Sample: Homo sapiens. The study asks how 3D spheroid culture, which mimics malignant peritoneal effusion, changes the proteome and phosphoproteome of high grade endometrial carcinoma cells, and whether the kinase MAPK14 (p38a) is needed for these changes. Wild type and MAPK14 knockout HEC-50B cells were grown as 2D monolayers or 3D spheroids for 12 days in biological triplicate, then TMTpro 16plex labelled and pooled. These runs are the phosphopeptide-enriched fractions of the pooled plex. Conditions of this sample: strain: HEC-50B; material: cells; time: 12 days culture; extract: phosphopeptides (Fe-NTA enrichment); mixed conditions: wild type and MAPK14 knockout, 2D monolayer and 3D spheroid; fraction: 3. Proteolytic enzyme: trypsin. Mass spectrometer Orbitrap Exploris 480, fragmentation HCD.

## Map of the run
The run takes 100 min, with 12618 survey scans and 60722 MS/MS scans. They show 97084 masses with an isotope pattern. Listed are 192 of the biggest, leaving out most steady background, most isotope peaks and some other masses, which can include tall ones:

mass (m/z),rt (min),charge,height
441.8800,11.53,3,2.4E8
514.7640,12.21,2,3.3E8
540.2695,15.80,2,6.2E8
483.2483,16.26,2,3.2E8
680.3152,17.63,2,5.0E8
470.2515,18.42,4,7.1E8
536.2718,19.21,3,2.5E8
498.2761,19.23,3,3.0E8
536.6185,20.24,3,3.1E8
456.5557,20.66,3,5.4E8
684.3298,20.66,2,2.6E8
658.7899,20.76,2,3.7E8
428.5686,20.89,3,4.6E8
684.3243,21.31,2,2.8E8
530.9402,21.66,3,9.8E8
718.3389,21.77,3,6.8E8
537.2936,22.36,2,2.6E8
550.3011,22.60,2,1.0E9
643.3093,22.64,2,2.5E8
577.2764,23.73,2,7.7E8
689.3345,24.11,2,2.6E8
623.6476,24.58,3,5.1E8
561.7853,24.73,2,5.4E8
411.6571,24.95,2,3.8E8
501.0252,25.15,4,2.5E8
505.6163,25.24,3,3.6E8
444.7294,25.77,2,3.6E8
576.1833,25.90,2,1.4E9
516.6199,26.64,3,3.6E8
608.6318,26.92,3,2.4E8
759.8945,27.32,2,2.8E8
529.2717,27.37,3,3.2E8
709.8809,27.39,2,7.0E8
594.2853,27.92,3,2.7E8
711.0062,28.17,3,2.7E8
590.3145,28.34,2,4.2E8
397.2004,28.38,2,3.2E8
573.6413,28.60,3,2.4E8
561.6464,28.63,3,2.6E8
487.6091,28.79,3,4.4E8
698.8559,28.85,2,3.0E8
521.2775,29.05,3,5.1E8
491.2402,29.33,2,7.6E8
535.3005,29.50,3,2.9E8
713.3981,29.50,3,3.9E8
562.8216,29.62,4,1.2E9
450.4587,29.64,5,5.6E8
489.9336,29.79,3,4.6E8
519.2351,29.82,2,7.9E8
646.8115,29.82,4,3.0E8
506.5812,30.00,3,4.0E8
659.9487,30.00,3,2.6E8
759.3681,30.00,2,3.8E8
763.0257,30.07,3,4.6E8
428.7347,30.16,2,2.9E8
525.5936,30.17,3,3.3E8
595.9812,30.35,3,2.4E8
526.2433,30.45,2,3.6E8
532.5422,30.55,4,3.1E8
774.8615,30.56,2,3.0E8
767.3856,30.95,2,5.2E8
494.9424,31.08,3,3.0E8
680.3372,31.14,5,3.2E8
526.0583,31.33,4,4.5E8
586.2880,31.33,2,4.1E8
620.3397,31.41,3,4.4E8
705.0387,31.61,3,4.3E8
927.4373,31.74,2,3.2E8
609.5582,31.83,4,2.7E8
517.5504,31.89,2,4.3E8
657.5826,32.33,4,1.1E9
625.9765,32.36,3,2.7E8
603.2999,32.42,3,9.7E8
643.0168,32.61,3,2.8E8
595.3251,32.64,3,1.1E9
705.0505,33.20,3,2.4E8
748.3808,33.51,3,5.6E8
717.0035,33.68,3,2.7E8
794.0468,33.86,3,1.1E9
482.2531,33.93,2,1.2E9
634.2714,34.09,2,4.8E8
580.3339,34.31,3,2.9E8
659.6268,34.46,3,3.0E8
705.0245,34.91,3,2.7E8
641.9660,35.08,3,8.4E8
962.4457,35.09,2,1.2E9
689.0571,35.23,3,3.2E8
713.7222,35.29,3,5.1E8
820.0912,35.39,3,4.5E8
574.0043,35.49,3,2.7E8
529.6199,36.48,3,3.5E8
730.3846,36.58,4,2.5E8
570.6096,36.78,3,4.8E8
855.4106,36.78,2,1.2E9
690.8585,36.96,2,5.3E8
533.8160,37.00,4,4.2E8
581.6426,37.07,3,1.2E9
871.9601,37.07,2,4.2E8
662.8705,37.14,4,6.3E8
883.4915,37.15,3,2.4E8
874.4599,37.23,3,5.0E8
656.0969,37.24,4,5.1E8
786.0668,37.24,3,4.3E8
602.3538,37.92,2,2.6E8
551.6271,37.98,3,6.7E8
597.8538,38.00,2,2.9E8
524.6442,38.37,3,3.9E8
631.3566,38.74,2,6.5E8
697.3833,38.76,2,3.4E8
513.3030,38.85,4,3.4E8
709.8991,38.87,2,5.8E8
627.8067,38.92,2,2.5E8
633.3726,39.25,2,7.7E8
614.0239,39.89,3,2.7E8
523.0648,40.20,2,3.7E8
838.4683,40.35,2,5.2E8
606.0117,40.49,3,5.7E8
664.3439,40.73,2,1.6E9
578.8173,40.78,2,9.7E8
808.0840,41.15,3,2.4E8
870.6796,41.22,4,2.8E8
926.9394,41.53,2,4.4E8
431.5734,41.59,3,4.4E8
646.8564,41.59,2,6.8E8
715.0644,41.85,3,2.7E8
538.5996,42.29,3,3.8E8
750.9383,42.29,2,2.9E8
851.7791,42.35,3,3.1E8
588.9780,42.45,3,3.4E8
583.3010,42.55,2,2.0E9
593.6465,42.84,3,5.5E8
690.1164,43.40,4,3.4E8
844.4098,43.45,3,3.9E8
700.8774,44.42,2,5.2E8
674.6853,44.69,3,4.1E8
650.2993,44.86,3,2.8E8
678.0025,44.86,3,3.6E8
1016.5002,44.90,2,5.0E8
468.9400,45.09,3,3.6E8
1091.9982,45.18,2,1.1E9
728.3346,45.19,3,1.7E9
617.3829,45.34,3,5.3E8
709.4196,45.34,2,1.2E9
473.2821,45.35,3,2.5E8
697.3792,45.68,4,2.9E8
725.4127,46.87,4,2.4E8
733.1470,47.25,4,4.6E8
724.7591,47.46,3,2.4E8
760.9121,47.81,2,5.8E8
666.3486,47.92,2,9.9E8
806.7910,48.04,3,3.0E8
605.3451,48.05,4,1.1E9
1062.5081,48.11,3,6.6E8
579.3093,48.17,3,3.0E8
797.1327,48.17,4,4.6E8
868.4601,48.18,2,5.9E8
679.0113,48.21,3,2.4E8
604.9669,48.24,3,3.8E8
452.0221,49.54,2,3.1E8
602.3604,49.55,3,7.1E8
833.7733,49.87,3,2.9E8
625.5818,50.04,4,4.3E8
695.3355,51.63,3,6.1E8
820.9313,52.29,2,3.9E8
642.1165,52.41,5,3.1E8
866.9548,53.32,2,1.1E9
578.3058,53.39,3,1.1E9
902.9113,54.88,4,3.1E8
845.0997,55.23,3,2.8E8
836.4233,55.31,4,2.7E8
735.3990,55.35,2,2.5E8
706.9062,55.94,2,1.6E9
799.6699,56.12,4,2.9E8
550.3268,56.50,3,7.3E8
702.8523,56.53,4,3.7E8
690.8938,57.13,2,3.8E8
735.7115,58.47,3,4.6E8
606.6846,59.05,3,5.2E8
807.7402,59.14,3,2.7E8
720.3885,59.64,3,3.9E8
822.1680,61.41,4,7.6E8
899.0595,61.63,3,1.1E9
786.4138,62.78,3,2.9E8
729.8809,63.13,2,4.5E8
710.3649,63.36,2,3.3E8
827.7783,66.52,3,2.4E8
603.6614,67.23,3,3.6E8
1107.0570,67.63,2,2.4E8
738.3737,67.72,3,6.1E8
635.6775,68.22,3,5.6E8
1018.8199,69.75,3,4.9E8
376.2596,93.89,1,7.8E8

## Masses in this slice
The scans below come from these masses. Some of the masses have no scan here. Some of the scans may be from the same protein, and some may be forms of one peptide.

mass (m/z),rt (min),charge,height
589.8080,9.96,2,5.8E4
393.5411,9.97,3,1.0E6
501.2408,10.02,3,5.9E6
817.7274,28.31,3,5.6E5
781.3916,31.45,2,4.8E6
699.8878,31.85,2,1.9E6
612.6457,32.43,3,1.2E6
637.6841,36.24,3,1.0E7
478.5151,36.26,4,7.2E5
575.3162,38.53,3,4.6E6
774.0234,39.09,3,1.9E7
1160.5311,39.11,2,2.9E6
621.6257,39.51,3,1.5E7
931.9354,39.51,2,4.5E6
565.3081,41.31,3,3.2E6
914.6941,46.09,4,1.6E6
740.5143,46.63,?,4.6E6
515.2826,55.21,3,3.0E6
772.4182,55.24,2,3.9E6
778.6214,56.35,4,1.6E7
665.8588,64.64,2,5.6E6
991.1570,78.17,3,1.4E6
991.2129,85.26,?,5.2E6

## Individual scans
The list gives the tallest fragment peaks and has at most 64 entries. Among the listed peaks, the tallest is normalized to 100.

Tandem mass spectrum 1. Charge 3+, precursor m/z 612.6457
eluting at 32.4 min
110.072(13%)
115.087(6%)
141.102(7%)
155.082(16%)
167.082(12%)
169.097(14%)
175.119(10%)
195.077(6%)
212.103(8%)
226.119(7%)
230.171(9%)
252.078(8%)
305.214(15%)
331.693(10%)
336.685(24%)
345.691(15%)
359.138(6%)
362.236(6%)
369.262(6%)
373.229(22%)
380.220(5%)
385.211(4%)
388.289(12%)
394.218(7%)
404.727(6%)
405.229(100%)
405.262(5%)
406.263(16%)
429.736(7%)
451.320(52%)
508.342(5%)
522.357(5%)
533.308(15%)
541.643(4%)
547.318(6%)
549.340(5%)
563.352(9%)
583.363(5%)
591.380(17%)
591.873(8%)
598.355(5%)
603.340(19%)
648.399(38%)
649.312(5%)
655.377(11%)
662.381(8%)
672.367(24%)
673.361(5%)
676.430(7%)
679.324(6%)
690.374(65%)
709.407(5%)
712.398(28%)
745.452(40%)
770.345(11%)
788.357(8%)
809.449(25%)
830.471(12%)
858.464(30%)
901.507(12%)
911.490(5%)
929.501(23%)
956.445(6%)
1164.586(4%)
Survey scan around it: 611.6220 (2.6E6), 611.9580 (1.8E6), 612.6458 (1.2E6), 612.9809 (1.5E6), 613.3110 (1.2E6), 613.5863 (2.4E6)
Best match: (+304.21)-TQS(+79.97)SPAAPGGM(+15.99)K(+304.21), fair; else (+304.21)-TQSS(+79.97)PAAPGGM(+15.99)K(+304.21), speculative
The fragments leave the site open.
Peak assignments, taking the likeliest candidate: 451.32 y1 | 598.36 y2 | 655.38 y3 | 712.40 y4 | 809.45 y5 | 405.23 y5++ | 406.26 b1 | 788.36 b4 | 956.45 b6 | 591.38 y3-CH4SO | 648.40 y4-CH4SO | 745.45 y5-CH4SO | 373.23 y5-CH4SO++ | 603.34 b3-H3PO4 | 690.37 b4-H3PO4 | 770.35 b4-H2O | 858.46 b6-H3PO4 | 929.50 b7-H3PO4 | 141.10 internal PA-CO | 155.08 internal PG | 169.10 internal PA | 212.10 internal PGG | 226.12 internal APG | 359.14 internal PGGM(+15.99) | 305.21 cleaved tag

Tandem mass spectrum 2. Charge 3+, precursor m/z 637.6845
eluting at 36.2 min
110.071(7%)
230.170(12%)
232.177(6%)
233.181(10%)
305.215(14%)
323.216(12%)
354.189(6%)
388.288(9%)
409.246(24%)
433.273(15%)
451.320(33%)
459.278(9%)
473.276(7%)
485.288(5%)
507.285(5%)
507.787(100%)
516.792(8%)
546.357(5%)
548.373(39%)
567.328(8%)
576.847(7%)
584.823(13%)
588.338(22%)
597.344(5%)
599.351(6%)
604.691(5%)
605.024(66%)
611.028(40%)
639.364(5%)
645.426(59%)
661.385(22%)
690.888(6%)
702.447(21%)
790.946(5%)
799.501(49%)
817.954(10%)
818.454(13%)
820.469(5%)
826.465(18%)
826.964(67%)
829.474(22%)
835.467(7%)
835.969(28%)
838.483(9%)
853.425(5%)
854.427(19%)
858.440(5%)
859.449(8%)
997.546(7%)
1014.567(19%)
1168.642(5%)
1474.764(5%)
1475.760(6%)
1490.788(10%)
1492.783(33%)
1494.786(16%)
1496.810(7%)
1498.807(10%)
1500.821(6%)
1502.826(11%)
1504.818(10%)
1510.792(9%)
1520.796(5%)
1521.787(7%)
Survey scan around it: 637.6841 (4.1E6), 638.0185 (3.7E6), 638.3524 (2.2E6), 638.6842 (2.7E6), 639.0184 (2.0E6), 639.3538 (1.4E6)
Best match: (+304.21)-QLDRQS(+79.97)PGPPK(+304.21), firm
Peak assignments: 451.32 y1 | 548.37 y2 | 645.43 y3 | 323.22 y3++ | 702.45 y4 | 799.50 y5 | 433.27 b1 | 546.36 b2 | 661.39 b3 | 409.25 b4++ | 473.28 b5++ | 576.85 y8-H3PO4++ | 1014.57 b6-H3PO4 | 507.79 b6-H3PO4++ | 1168.64 b8-H3PO4 | 584.82 b8-H3PO4++ | 605.02 parent-H3PO4+++ | 305.22 cleaved tag

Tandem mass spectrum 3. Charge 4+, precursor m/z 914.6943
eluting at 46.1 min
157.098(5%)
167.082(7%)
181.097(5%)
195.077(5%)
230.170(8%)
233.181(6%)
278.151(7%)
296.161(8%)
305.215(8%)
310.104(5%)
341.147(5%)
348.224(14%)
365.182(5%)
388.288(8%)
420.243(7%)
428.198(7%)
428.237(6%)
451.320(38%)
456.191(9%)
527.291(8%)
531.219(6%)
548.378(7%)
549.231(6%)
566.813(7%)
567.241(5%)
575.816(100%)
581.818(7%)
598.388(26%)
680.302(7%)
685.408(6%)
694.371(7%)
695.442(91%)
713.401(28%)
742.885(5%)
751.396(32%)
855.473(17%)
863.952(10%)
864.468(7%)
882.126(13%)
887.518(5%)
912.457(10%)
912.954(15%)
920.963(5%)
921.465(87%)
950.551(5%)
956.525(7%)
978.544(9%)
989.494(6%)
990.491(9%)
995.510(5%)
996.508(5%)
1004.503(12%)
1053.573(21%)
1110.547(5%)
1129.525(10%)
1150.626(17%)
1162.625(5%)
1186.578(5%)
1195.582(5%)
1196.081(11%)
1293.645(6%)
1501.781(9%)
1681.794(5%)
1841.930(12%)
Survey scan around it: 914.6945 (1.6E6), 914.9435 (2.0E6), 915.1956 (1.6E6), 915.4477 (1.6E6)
Best match: (+304.21)-DRHPPAPSPQNPQDPS(+79.97)PDTSPPTC(+57.02)PFK(+304.21), firm
Peak assignments: 451.32 y1 | 598.39 y2 | 695.44 y3 | 348.22 y3++ | 855.47 y4 | 428.24 y4++ | 956.53 y5 | 1053.57 y6 | 527.29 y6++ | 1150.63 y7 | 575.82 y7++ | 420.24 b1 | 713.40 b3 | 978.54 b6 | 1162.63 b8 | 581.82 b8++ | 694.37 b10++ | 1501.78 b11 | 751.40 b11++ | 863.95 b13++ | 1841.93 b14 | 921.47 b14++ | 566.81 y7-H2O++ | 742.89 b11-NH3++ | 912.46 b14-H2O++ | 912.95 b14-NH3++ | 1004.50 b16-H3PO4++ | 1110.55 b18-H3PO4++ | 685.41 a3 | 950.55 a6 | 278.15 internal PPT-H2O | 296.16 internal PPT | 341.15 internal PQD | 456.19 internal PPTC(+57.02) | 680.30 internal PQNPQD | 305.22 cleaved tag

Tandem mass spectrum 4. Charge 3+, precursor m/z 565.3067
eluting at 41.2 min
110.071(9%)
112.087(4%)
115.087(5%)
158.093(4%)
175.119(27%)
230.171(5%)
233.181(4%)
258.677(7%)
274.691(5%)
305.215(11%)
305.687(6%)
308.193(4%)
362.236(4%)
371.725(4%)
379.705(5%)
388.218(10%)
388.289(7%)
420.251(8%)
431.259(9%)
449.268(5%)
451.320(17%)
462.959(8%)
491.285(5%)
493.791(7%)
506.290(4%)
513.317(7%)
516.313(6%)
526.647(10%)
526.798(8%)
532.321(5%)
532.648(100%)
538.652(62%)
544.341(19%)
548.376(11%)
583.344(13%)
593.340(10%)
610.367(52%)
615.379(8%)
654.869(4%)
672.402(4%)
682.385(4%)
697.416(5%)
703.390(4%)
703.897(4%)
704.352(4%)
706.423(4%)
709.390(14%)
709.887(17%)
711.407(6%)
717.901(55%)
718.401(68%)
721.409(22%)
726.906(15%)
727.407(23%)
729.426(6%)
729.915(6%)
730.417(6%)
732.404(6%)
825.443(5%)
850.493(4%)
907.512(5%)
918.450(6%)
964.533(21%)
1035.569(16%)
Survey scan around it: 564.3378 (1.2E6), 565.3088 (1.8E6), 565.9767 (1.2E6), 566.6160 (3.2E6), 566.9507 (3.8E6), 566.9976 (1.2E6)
Best match: (+304.21)-GS(+79.97)LAGGTRPPQLR, firm
Peak assignments: 175.12 y1 | 513.32 y4 | 610.37 y5 | 305.69 y5++ | 491.29 y9++ | 526.80 y10++ | 583.34 y11++ | 362.24 b1 | 158.09 y1-NH3 | 593.34 y5-NH3 | 850.49 y7-NH3 | 907.51 y8-NH3 | 964.53 y9-NH3 | 1035.57 y10-NH3 | 431.26 b2-H3PO4 | 544.34 b3-H3PO4 | 615.38 b4-H3PO4 | 672.40 b5-H3PO4 | 729.43 b6-H3PO4 | 493.79 b8-H3PO4++ | 654.87 b11-H3PO4++ | 711.41 b12-H3PO4++ | 532.65 parent-H3PO4+++ | 112.09 R-NH3 immonium | 305.22 cleaved tag

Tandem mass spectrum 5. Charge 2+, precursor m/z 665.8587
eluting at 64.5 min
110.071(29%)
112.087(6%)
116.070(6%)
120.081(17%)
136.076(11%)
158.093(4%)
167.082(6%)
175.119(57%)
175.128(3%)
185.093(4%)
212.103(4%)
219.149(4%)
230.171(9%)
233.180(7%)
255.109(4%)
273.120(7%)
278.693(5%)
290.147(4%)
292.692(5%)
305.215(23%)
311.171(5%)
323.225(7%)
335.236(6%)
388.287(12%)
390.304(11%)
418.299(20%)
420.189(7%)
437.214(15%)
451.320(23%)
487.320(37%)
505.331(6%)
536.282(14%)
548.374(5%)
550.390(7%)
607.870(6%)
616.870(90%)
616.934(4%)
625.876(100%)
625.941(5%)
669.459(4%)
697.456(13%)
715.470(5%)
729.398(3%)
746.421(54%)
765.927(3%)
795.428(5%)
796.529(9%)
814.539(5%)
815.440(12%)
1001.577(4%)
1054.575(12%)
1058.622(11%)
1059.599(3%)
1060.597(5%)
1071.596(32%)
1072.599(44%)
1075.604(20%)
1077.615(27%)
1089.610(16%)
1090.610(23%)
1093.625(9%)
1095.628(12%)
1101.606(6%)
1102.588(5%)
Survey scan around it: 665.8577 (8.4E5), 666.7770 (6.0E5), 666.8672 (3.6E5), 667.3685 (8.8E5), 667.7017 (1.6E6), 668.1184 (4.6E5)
Best match: (+304.21)-IS(+79.97)PIVFDR, firm
Peak assignments: 175.12 y1 | 290.15 y2 | 437.21 y3 | 536.28 y4 | 746.42 y6 | 418.30 b1 | 795.43 b4 | 158.09 y1-NH3 | 273.12 y2-NH3 | 420.19 y3-NH3 | 729.40 y6-NH3 | 815.44 y7-H3PO4 | 487.32 b2-H3PO4 | 697.46 b4-H3PO4 | 796.53 b5-H3PO4 | 1058.62 b7-H3PO4 | 390.30 a1 | 616.87 parent-H3PO4++ | 112.09 R-NH3 immonium | 120.08 F immonium | 305.22 cleaved tag

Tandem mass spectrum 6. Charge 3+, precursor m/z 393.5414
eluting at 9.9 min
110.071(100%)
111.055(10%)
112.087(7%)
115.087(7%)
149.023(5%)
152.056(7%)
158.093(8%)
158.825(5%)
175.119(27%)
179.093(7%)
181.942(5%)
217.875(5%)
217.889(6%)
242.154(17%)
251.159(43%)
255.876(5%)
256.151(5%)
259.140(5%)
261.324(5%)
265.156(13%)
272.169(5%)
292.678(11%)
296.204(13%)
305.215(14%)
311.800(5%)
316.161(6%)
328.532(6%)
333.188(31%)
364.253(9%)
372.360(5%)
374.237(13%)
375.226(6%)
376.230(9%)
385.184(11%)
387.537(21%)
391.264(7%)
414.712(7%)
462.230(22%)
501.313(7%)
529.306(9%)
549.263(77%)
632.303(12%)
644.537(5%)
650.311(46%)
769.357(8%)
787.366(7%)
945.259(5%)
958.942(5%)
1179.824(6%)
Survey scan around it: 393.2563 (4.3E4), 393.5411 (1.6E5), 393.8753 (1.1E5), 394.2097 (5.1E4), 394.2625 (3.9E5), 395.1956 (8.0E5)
Best match: (+304.21)-SHTSEGTR, firm
Peak assignments: 175.12 y1 | 333.19 y3 | 462.23 y4 | 549.26 y5 | 650.31 y6 | 787.37 y7 | 529.31 b2 | 265.16 b2++ | 158.09 y1-NH3 | 259.14 y2-NH3 | 316.16 y3-NH3 | 632.30 y6-H2O | 769.36 y7-H2O | 385.18 y7-H2O++ | 256.15 b2-H2O++ | 414.71 b5-H2O++ | 364.25 a1 | 501.31 a2 | 387.54 parent-H2O+++ | 110.07 H immonium | 112.09 R-NH3 immonium | 305.22 cleaved tag

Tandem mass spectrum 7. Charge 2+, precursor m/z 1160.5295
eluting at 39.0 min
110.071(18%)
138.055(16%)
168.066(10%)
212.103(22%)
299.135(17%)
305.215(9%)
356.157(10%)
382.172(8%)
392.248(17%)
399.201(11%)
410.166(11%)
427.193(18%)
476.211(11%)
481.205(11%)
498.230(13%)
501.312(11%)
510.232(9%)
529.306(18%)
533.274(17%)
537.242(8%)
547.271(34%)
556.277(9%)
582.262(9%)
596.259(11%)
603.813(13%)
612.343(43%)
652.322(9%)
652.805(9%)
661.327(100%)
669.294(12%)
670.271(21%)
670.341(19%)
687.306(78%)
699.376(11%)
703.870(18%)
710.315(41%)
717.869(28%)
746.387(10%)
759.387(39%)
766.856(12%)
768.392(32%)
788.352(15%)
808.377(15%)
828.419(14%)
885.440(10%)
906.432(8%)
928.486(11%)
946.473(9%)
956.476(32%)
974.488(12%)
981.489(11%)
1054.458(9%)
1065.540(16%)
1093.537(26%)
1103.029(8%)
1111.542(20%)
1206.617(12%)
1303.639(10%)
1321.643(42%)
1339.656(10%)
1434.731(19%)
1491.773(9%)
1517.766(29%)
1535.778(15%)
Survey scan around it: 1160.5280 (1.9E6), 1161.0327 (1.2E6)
Best match: (+304.21)-SHTS(+79.97)EGAHLDITPNSGAAGN, good
Peak assignments: 476.21 y6 | 687.31 y8 | 788.35 y9 | 392.25 b1 | 529.31 b2 | 1054.46 b7 | 710.32 b10++ | 766.86 b11++ | 669.29 y8-H2O | 612.34 b3-H2O | 699.38 b4-H3PO4 | 828.42 b5-H3PO4 | 885.44 b6-H3PO4 | 956.48 b7-H3PO4 | 1093.54 b8-H3PO4 | 1206.62 b9-H3PO4 | 1321.64 b10-H3PO4 | 661.33 b10-H3PO4++ | 1434.73 b11-H3PO4 | 717.87 b11-H3PO4++ | 1535.78 b12-H3PO4 | 768.39 b12-H3PO4++ | 808.38 b12-H2O++ | 981.49 b17-H3PO4++ | 501.31 a2 | 1111.54 parent-H3PO4++ | 212.10 internal PN | 299.14 internal PNS | 356.16 internal PNSG | 427.19 internal PNSGA | 498.23 internal PNSGAA | 110.07 H immonium | 305.22 cleaved tag

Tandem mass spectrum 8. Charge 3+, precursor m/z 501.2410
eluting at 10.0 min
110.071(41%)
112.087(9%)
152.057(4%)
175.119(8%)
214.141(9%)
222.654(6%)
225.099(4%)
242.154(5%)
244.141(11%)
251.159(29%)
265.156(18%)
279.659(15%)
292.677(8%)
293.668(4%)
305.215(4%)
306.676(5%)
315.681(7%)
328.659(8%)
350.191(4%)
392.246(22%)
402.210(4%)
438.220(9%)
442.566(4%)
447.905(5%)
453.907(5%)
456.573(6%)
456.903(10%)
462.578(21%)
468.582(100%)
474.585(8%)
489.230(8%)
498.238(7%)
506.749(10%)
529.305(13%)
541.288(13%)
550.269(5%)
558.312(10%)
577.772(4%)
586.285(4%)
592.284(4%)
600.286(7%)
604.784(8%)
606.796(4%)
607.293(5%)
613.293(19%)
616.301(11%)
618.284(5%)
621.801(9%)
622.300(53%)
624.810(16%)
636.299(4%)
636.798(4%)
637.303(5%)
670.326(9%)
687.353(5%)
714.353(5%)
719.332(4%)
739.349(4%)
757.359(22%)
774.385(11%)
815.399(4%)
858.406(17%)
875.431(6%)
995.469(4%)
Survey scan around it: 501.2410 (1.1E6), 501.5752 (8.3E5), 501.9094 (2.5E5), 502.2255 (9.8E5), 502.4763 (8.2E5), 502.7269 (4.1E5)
Relative to scan 6, the neutral mass is about 323.10 Da heavier. The peaks in common include scan 6's b2, b2++ and y1.
Best match: (+304.21)-SHTSEGTRS(+79.97)R, fair; else (+304.21)-SHTSEGT(+79.97)RSR, speculative
The fragments leave the site open.
Peak assignments, taking the likeliest candidate: 175.12 y1 | 392.25 b1 | 529.31 b2 | 265.16 b2++ | 315.68 b3++ | 244.14 y2-H3PO4 | 558.31 y5-H3PO4 | 279.66 y5-H3PO4++ | 687.35 y6-H3PO4 | 774.39 y7-H3PO4 | 875.43 y8-H3PO4 | 438.22 y8-H3PO4++ | 506.75 y9-H3PO4++ | 306.68 b3-H2O++ | 350.19 b4-H2O++ | 468.58 parent-H3PO4+++ | 110.07 H immonium | 112.09 R-NH3 immonium | 305.22 cleaved tag

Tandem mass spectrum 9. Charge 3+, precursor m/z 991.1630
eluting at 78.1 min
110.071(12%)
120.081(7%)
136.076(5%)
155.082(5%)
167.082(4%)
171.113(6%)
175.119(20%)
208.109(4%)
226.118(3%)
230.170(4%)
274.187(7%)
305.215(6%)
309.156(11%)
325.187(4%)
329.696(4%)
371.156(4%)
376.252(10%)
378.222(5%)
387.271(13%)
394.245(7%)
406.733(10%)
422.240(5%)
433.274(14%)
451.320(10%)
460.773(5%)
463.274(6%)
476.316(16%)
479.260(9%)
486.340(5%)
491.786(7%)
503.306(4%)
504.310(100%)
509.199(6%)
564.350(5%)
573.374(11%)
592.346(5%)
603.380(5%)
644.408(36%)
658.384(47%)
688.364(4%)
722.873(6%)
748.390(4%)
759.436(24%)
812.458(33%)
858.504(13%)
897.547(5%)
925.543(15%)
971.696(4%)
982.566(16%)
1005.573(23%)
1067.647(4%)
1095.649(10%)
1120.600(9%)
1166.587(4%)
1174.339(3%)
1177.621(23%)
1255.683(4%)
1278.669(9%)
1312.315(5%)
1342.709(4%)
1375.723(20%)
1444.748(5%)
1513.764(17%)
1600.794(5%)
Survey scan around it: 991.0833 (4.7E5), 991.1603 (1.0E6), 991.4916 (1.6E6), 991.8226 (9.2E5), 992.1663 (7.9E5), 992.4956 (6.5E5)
Best match: (+304.21)-AGAPGPGLGLC(+57.02)SSS(+79.97)PTGDFVDASVLVR, good
Peak assignments: 175.12 y1 | 274.19 y2 | 387.27 y3 | 486.34 y4 | 573.37 y5 | 644.41 y6 | 759.44 y7 | 858.50 y8 | 1005.57 y9 | 1120.60 y10 | 1177.62 y11 | 1278.67 y12 | 1375.72 y13 | 688.36 y13++ | 376.25 b1 | 433.27 b2 | 504.31 b3 | 658.38 b5 | 812.46 b7 | 925.54 b8 | 982.57 b9 | 1095.65 b10 | 1255.68 b11 | 1342.71 b12 | 1444.75 y14-H3PO4 | 722.87 y14-H3PO4++ | 476.32 a3 | 897.55 a8 | 1067.65 a10 | 155.08 internal PG | 171.11 internal GL | 226.12 internal GAP | 309.16 internal PGPG | 325.19 internal GPGL | 371.16 internal PTGD | 422.24 internal PGPGL | 479.26 internal PGPGLG | 120.08 F immonium | 305.22 cleaved tag

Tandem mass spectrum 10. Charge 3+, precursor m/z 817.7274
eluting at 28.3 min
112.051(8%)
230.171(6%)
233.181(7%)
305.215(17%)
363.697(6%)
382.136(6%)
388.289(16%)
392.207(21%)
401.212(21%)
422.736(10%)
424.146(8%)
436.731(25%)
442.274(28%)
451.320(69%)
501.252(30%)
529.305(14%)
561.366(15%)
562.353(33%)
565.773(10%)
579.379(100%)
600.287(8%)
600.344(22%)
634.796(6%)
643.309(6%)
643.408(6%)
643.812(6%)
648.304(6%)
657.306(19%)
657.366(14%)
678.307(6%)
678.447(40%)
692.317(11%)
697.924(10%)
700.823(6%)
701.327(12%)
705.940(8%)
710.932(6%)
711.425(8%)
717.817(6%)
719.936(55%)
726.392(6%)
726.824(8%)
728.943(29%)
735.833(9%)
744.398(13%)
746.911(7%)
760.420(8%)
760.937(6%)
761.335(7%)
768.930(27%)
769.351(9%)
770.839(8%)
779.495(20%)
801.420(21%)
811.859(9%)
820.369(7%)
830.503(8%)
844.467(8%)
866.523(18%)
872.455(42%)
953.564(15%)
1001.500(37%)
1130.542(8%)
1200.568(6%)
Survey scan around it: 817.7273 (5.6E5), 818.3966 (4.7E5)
Best match: (+304.21)-HSAGSGAEES(+79.97)NSSSTVQK(+304.21), firm
Peak assignments: 451.32 y1 | 579.38 y2 | 678.45 y3 | 779.50 y4 | 866.52 y5 | 953.56 y6 | 442.27 b1 | 529.31 b2 | 600.34 b3 | 657.37 b4 | 744.40 b5 | 801.42 b6 | 401.21 b6++ | 872.46 b7 | 436.73 b7++ | 1001.50 b8 | 501.25 b8++ | 1130.54 b9 | 565.77 b9++ | 561.37 y2-H2O | 562.35 y2-NH3 | 726.39 b5-H2O | 363.70 b5-H2O++ | 392.21 b6-H2O++ | 600.29 b10-H3PO4++ | 657.31 b11-H3PO4++ | 700.82 b12-H3PO4++ | 305.22 cleaved tag

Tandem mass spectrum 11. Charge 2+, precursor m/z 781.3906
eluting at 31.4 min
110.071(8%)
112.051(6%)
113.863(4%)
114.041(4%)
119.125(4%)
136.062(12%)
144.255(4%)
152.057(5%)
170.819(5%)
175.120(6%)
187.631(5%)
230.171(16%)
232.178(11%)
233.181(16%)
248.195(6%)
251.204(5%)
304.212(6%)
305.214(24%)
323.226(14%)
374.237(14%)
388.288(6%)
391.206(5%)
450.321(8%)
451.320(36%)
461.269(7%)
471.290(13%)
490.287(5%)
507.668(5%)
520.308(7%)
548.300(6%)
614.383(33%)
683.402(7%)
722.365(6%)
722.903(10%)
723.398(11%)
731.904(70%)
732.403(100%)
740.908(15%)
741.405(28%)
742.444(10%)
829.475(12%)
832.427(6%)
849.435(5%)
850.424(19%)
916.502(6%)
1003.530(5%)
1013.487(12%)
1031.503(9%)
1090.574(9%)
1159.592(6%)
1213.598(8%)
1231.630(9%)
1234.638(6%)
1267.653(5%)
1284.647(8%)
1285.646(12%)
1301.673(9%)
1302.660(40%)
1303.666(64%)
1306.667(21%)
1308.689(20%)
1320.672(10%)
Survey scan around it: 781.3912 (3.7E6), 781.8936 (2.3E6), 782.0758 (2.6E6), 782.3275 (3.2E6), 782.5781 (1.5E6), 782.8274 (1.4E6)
Best match: (+304.21)-S(+79.97)SSSSQYK(+304.21), firm
Peak assignments: 451.32 y1 | 614.38 y2 | 742.44 y3 | 829.48 y4 | 916.50 y5 | 1003.53 y6 | 1090.57 y7 | 461.27 b2-H3PO4 | 548.30 b3-H3PO4 | 722.37 b5-H3PO4 | 850.42 b6-H3PO4 | 1013.49 b7-H3PO4 | 732.40 parent-H3PO4++ | 305.21 cleaved tag

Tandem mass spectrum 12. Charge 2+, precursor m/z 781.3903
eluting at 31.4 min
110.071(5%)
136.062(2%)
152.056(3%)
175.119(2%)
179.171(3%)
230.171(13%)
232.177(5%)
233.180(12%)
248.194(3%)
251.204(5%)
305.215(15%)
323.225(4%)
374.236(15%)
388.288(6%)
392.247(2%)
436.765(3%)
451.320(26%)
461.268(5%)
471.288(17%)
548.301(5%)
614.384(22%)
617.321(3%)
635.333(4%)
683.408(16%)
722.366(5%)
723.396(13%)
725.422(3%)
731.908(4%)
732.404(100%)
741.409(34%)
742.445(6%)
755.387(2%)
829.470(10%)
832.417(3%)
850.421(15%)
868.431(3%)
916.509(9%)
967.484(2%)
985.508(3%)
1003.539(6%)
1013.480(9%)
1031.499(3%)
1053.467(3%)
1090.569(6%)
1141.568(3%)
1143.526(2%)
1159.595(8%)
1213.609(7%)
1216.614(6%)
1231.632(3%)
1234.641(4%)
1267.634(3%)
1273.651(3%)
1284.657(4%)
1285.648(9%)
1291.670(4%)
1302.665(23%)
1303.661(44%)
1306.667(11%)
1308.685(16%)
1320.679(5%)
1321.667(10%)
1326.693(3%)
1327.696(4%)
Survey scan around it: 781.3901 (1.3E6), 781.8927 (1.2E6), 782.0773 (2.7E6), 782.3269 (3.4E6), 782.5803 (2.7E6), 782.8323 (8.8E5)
The same precursor as scan 11 and at about the same time. Shared peaks include that scan's y1, y2, y3, y4, y5, y6 and y7.
Best match: (+304.21)-S(+79.97)SSSSQYK(+304.21), good; else (+304.21)-SS(+79.97)SSSQYK(+304.21), speculative
The fragments leave the site open.
Peak assignments, taking the likeliest candidate: 451.32 y1 | 614.38 y2 | 742.45 y3 | 829.47 y4 | 916.51 y5 | 1003.54 y6 | 1090.57 y7 | 725.42 y3-NH3 | 461.27 b2-H3PO4 | 548.30 b3-H3PO4 | 635.33 b4-H3PO4 | 722.37 b5-H3PO4 | 850.42 b6-H3PO4 | 1013.48 b7-H3PO4 | 732.40 parent-H3PO4++ | 305.22 cleaved tag

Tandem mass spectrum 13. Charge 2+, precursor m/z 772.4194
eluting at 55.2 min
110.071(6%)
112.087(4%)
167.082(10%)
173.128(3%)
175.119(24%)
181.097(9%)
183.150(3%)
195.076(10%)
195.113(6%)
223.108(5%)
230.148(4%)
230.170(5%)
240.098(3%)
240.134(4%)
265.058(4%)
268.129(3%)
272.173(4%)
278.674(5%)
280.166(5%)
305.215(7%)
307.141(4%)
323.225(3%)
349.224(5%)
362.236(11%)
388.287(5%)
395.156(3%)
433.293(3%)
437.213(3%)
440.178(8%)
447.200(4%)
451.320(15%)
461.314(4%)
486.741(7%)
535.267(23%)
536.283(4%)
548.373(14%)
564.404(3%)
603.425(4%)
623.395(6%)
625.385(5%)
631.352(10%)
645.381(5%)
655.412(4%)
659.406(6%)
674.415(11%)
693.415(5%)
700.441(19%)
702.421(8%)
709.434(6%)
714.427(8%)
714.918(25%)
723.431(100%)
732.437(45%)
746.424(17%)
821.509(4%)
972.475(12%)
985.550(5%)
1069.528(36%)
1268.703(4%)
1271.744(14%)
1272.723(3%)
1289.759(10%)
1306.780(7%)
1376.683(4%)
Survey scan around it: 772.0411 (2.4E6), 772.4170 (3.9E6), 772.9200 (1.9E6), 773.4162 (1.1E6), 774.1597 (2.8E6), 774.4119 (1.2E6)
Relative to scan 5, the neutral mass is about 213.12 Da heavier. The peaks in common include scan 5's y1, y3, y4 and y6.
Best match: (+304.21)-RGIS(+79.97)PIVFDR, firm
Peak assignments: 175.12 y1 | 437.21 y3 | 536.28 y4 | 746.42 y6 | 461.31 b1 | 631.35 y5-H2O | 985.55 y9-H3PO4 | 700.44 b4-H3PO4 | 1271.74 b9-H3PO4 | 603.43 a3 | 723.43 parent-H3PO4++ | 112.09 R-NH3 immonium | 305.22 cleaved tag

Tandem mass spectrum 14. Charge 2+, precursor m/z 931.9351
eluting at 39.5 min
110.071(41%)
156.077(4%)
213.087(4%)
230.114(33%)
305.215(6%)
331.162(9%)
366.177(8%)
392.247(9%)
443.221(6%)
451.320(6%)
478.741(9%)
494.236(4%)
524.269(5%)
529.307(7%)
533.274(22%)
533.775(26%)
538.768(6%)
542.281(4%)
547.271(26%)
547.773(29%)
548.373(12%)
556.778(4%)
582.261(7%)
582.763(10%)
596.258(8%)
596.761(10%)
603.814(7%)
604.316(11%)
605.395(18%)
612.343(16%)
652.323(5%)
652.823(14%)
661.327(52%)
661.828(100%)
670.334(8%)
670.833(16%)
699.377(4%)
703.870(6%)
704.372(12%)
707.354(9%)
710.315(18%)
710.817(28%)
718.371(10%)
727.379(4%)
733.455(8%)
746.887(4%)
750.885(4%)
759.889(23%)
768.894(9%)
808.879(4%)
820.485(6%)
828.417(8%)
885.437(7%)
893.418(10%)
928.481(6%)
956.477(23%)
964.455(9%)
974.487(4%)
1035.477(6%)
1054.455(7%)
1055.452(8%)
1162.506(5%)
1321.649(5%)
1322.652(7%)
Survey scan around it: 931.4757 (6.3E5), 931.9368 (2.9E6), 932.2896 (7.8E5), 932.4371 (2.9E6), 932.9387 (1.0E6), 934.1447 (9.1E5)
Against scan 7, this peptide measures about 457.19 Da lighter. The peaks in common include that scan's b1, b2, b7 and b10++. Moved by the same mass: that scan's y8 to 230.11 (y2 here), y9 to 331.16 (y3 here).
Best match: (+304.21)-SHTS(+79.97)EGAHLDITPN, good; else (+304.21)-SHT(+79.97)SEGAHLDITPN, speculative
The fragments leave the site open.
Peak assignments, taking the likeliest candidate: 230.11 y2 | 331.16 y3 | 392.25 b1 | 529.31 b2 | 1054.46 b7 | 596.26 b8++ | 710.32 b10++ | 213.09 y2-NH3 | 612.34 b3-H2O | 699.38 b4-H3PO4 | 828.42 b5-H3PO4 | 885.44 b6-H3PO4 | 956.48 b7-H3PO4 | 478.74 b7-H3PO4++ | 547.27 b8-H3PO4++ | 603.81 b9-H3PO4++ | 1321.65 b10-H3PO4 | 661.33 b10-H3PO4++ | 366.18 internal HLD | 110.07 H immonium | 305.22 cleaved tag | 547.77 b8-H3PO4++ isotope | 596.76 b8++ isotope | 710.82 b10++ isotope | 1055.45 b7 isotope | 1322.65 b10-H3PO4 isotope

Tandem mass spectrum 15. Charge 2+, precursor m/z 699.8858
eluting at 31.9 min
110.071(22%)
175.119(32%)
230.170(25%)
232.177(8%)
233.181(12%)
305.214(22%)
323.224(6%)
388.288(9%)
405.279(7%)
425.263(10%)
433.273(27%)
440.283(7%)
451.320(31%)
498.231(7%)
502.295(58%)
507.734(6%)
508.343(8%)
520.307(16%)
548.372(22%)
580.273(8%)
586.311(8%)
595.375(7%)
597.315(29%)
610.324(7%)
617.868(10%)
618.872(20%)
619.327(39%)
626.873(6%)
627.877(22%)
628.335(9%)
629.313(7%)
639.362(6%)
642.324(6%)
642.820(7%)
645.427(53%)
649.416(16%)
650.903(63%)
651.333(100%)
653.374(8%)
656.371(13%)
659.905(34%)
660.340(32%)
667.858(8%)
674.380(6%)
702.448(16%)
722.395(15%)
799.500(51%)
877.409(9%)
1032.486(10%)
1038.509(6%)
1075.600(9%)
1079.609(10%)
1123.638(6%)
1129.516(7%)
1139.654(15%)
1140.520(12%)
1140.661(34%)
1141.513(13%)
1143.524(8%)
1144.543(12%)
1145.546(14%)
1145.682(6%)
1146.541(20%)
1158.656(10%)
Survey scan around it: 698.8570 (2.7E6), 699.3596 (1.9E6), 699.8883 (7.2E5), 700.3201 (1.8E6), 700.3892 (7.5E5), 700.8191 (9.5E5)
Relative to scan 2, this peptide measures about 512.27 Da lighter. Shared peaks include that scan's b1, y1, y2, y3, y4 and y5.
Best match: (+304.21)-QS(+79.97)PGPPK(+304.21), firm
Peak assignments: 451.32 y1 | 548.37 y2 | 645.43 y3 | 702.45 y4 | 799.50 y5 | 433.27 b1 | 502.30 b2-H3PO4 | 656.37 b4-H3PO4 | 405.28 a1 | 650.90 parent-H3PO4++ | 305.21 cleaved tag

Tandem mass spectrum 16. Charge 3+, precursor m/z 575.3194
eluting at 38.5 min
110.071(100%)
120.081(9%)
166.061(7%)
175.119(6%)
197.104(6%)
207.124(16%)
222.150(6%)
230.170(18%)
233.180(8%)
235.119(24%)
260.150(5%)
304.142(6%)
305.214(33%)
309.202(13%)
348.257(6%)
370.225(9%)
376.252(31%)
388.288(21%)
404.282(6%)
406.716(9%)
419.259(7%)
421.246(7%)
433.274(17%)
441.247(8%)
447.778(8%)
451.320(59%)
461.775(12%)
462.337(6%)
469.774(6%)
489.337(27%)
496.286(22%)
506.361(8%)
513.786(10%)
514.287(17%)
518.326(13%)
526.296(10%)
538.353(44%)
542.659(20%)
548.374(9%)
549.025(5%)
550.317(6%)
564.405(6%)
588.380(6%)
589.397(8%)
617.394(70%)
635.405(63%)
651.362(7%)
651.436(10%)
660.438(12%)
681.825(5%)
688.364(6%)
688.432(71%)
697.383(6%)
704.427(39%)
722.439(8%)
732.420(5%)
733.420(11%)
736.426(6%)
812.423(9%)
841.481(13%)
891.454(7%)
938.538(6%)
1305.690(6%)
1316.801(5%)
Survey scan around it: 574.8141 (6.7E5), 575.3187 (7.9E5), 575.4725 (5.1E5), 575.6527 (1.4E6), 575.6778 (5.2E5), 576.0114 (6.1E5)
Best match: (+304.21)-ALQAPHS(+79.97)PSK(+304.21), firm
Peak assignments: 451.32 y1 | 538.35 y2 | 635.41 y3 | 376.25 b1 | 489.34 b2 | 617.39 b3 | 688.43 b4 | 461.78 b6++ | 309.20 y3-H2O++ | 704.43 y4-H3PO4 | 841.48 y5-H3PO4 | 421.25 y5-H3PO4++ | 938.54 y6-H3PO4 | 469.77 y6-H3PO4++ | 496.29 b7-H3PO4++ | 348.26 a1 | 589.40 a3 | 660.44 a4 | 542.66 parent-H3PO4+++ | 207.12 internal PH-CO | 235.12 internal PH | 110.07 H immonium | 305.21 cleaved tag

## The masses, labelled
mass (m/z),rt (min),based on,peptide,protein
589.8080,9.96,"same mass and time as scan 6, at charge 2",(+304.21)-SHTSEGTR,NDRG1
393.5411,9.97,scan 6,(+304.21)-SHTSEGTR,NDRG1
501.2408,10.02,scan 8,(+304.21)-SHTSEGTRS(+79.97)R (uncertain),"NDRG1, if the peptide is right"
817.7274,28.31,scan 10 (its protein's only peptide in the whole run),(+304.21)-HSAGSGAEES(+79.97)NSSSTVQK(+304.21),C1orf174 (rests on one peptide)
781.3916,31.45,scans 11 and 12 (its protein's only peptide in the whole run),(+304.21)-S(+79.97)SSSSQYK(+304.21),GRAMD2B (rests on one peptide)
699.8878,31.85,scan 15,(+304.21)-QS(+79.97)PGPPK(+304.21),TMEM132A
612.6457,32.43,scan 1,(+304.21)-TQS(+79.97)SPAAPGGM(+15.99)K(+304.21) (site uncertain),HDAC5
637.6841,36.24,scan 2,(+304.21)-QLDRQS(+79.97)PGPPK(+304.21),TMEM132A
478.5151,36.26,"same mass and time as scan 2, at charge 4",(+304.21)-QLDRQS(+79.97)PGPPK(+304.21),TMEM132A
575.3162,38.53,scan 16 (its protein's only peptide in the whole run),(+304.21)-ALQAPHS(+79.97)PSK(+304.21),PBXIP1 (rests on one peptide)
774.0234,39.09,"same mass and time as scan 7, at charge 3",(+304.21)-SHTS(+79.97)EGAHLDITPNSGAAGN,NDRG1
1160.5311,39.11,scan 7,(+304.21)-SHTS(+79.97)EGAHLDITPNSGAAGN,NDRG1
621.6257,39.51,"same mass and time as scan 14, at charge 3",(+304.21)-SHTS(+79.97)EGAHLDITPN (site uncertain),NDRG1
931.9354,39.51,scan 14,(+304.21)-SHTS(+79.97)EGAHLDITPN (site uncertain),NDRG1
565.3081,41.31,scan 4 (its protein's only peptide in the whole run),(+304.21)-GS(+79.97)LAGGTRPPQLR,GPR39 (rests on one peptide)
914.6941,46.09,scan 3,(+304.21)-DRHPPAPSPQNPQDPS(+79.97)PDTSPPTC(+57.02)PFK(+304.21),DENND2B
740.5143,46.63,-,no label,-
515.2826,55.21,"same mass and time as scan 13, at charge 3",(+304.21)-RGIS(+79.97)PIVFDR,YTHDC1
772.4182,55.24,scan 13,(+304.21)-RGIS(+79.97)PIVFDR,YTHDC1
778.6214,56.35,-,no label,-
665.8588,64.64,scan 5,(+304.21)-IS(+79.97)PIVFDR,YTHDC1
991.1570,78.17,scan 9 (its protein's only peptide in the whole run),(+304.21)-AGAPGPGLGLC(+57.02)SSS(+79.97)PTGDFVDASVLVR,EP400P1 (rests on one peptide)
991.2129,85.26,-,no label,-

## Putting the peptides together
- Scans 2 and 15: 2 peptides of Transmembrane protein 132A (TMEM132A, Q24JP5). These scans cover residues 908-918 of its 1023 residues.
- Scans 5 and 13: 2 peptides of YTH domain-containing protein 1 (YTHDC1, Q96MU7). These scans cover residues 305-314 of its 727 residues.
- Scans 6, 7 and 14: 3 peptides of Protein NDRG1 (NDRG1, Q92597). These scans cover residues 344-351 and 364-383 of its 394 residues. Scan 8 may belong here too.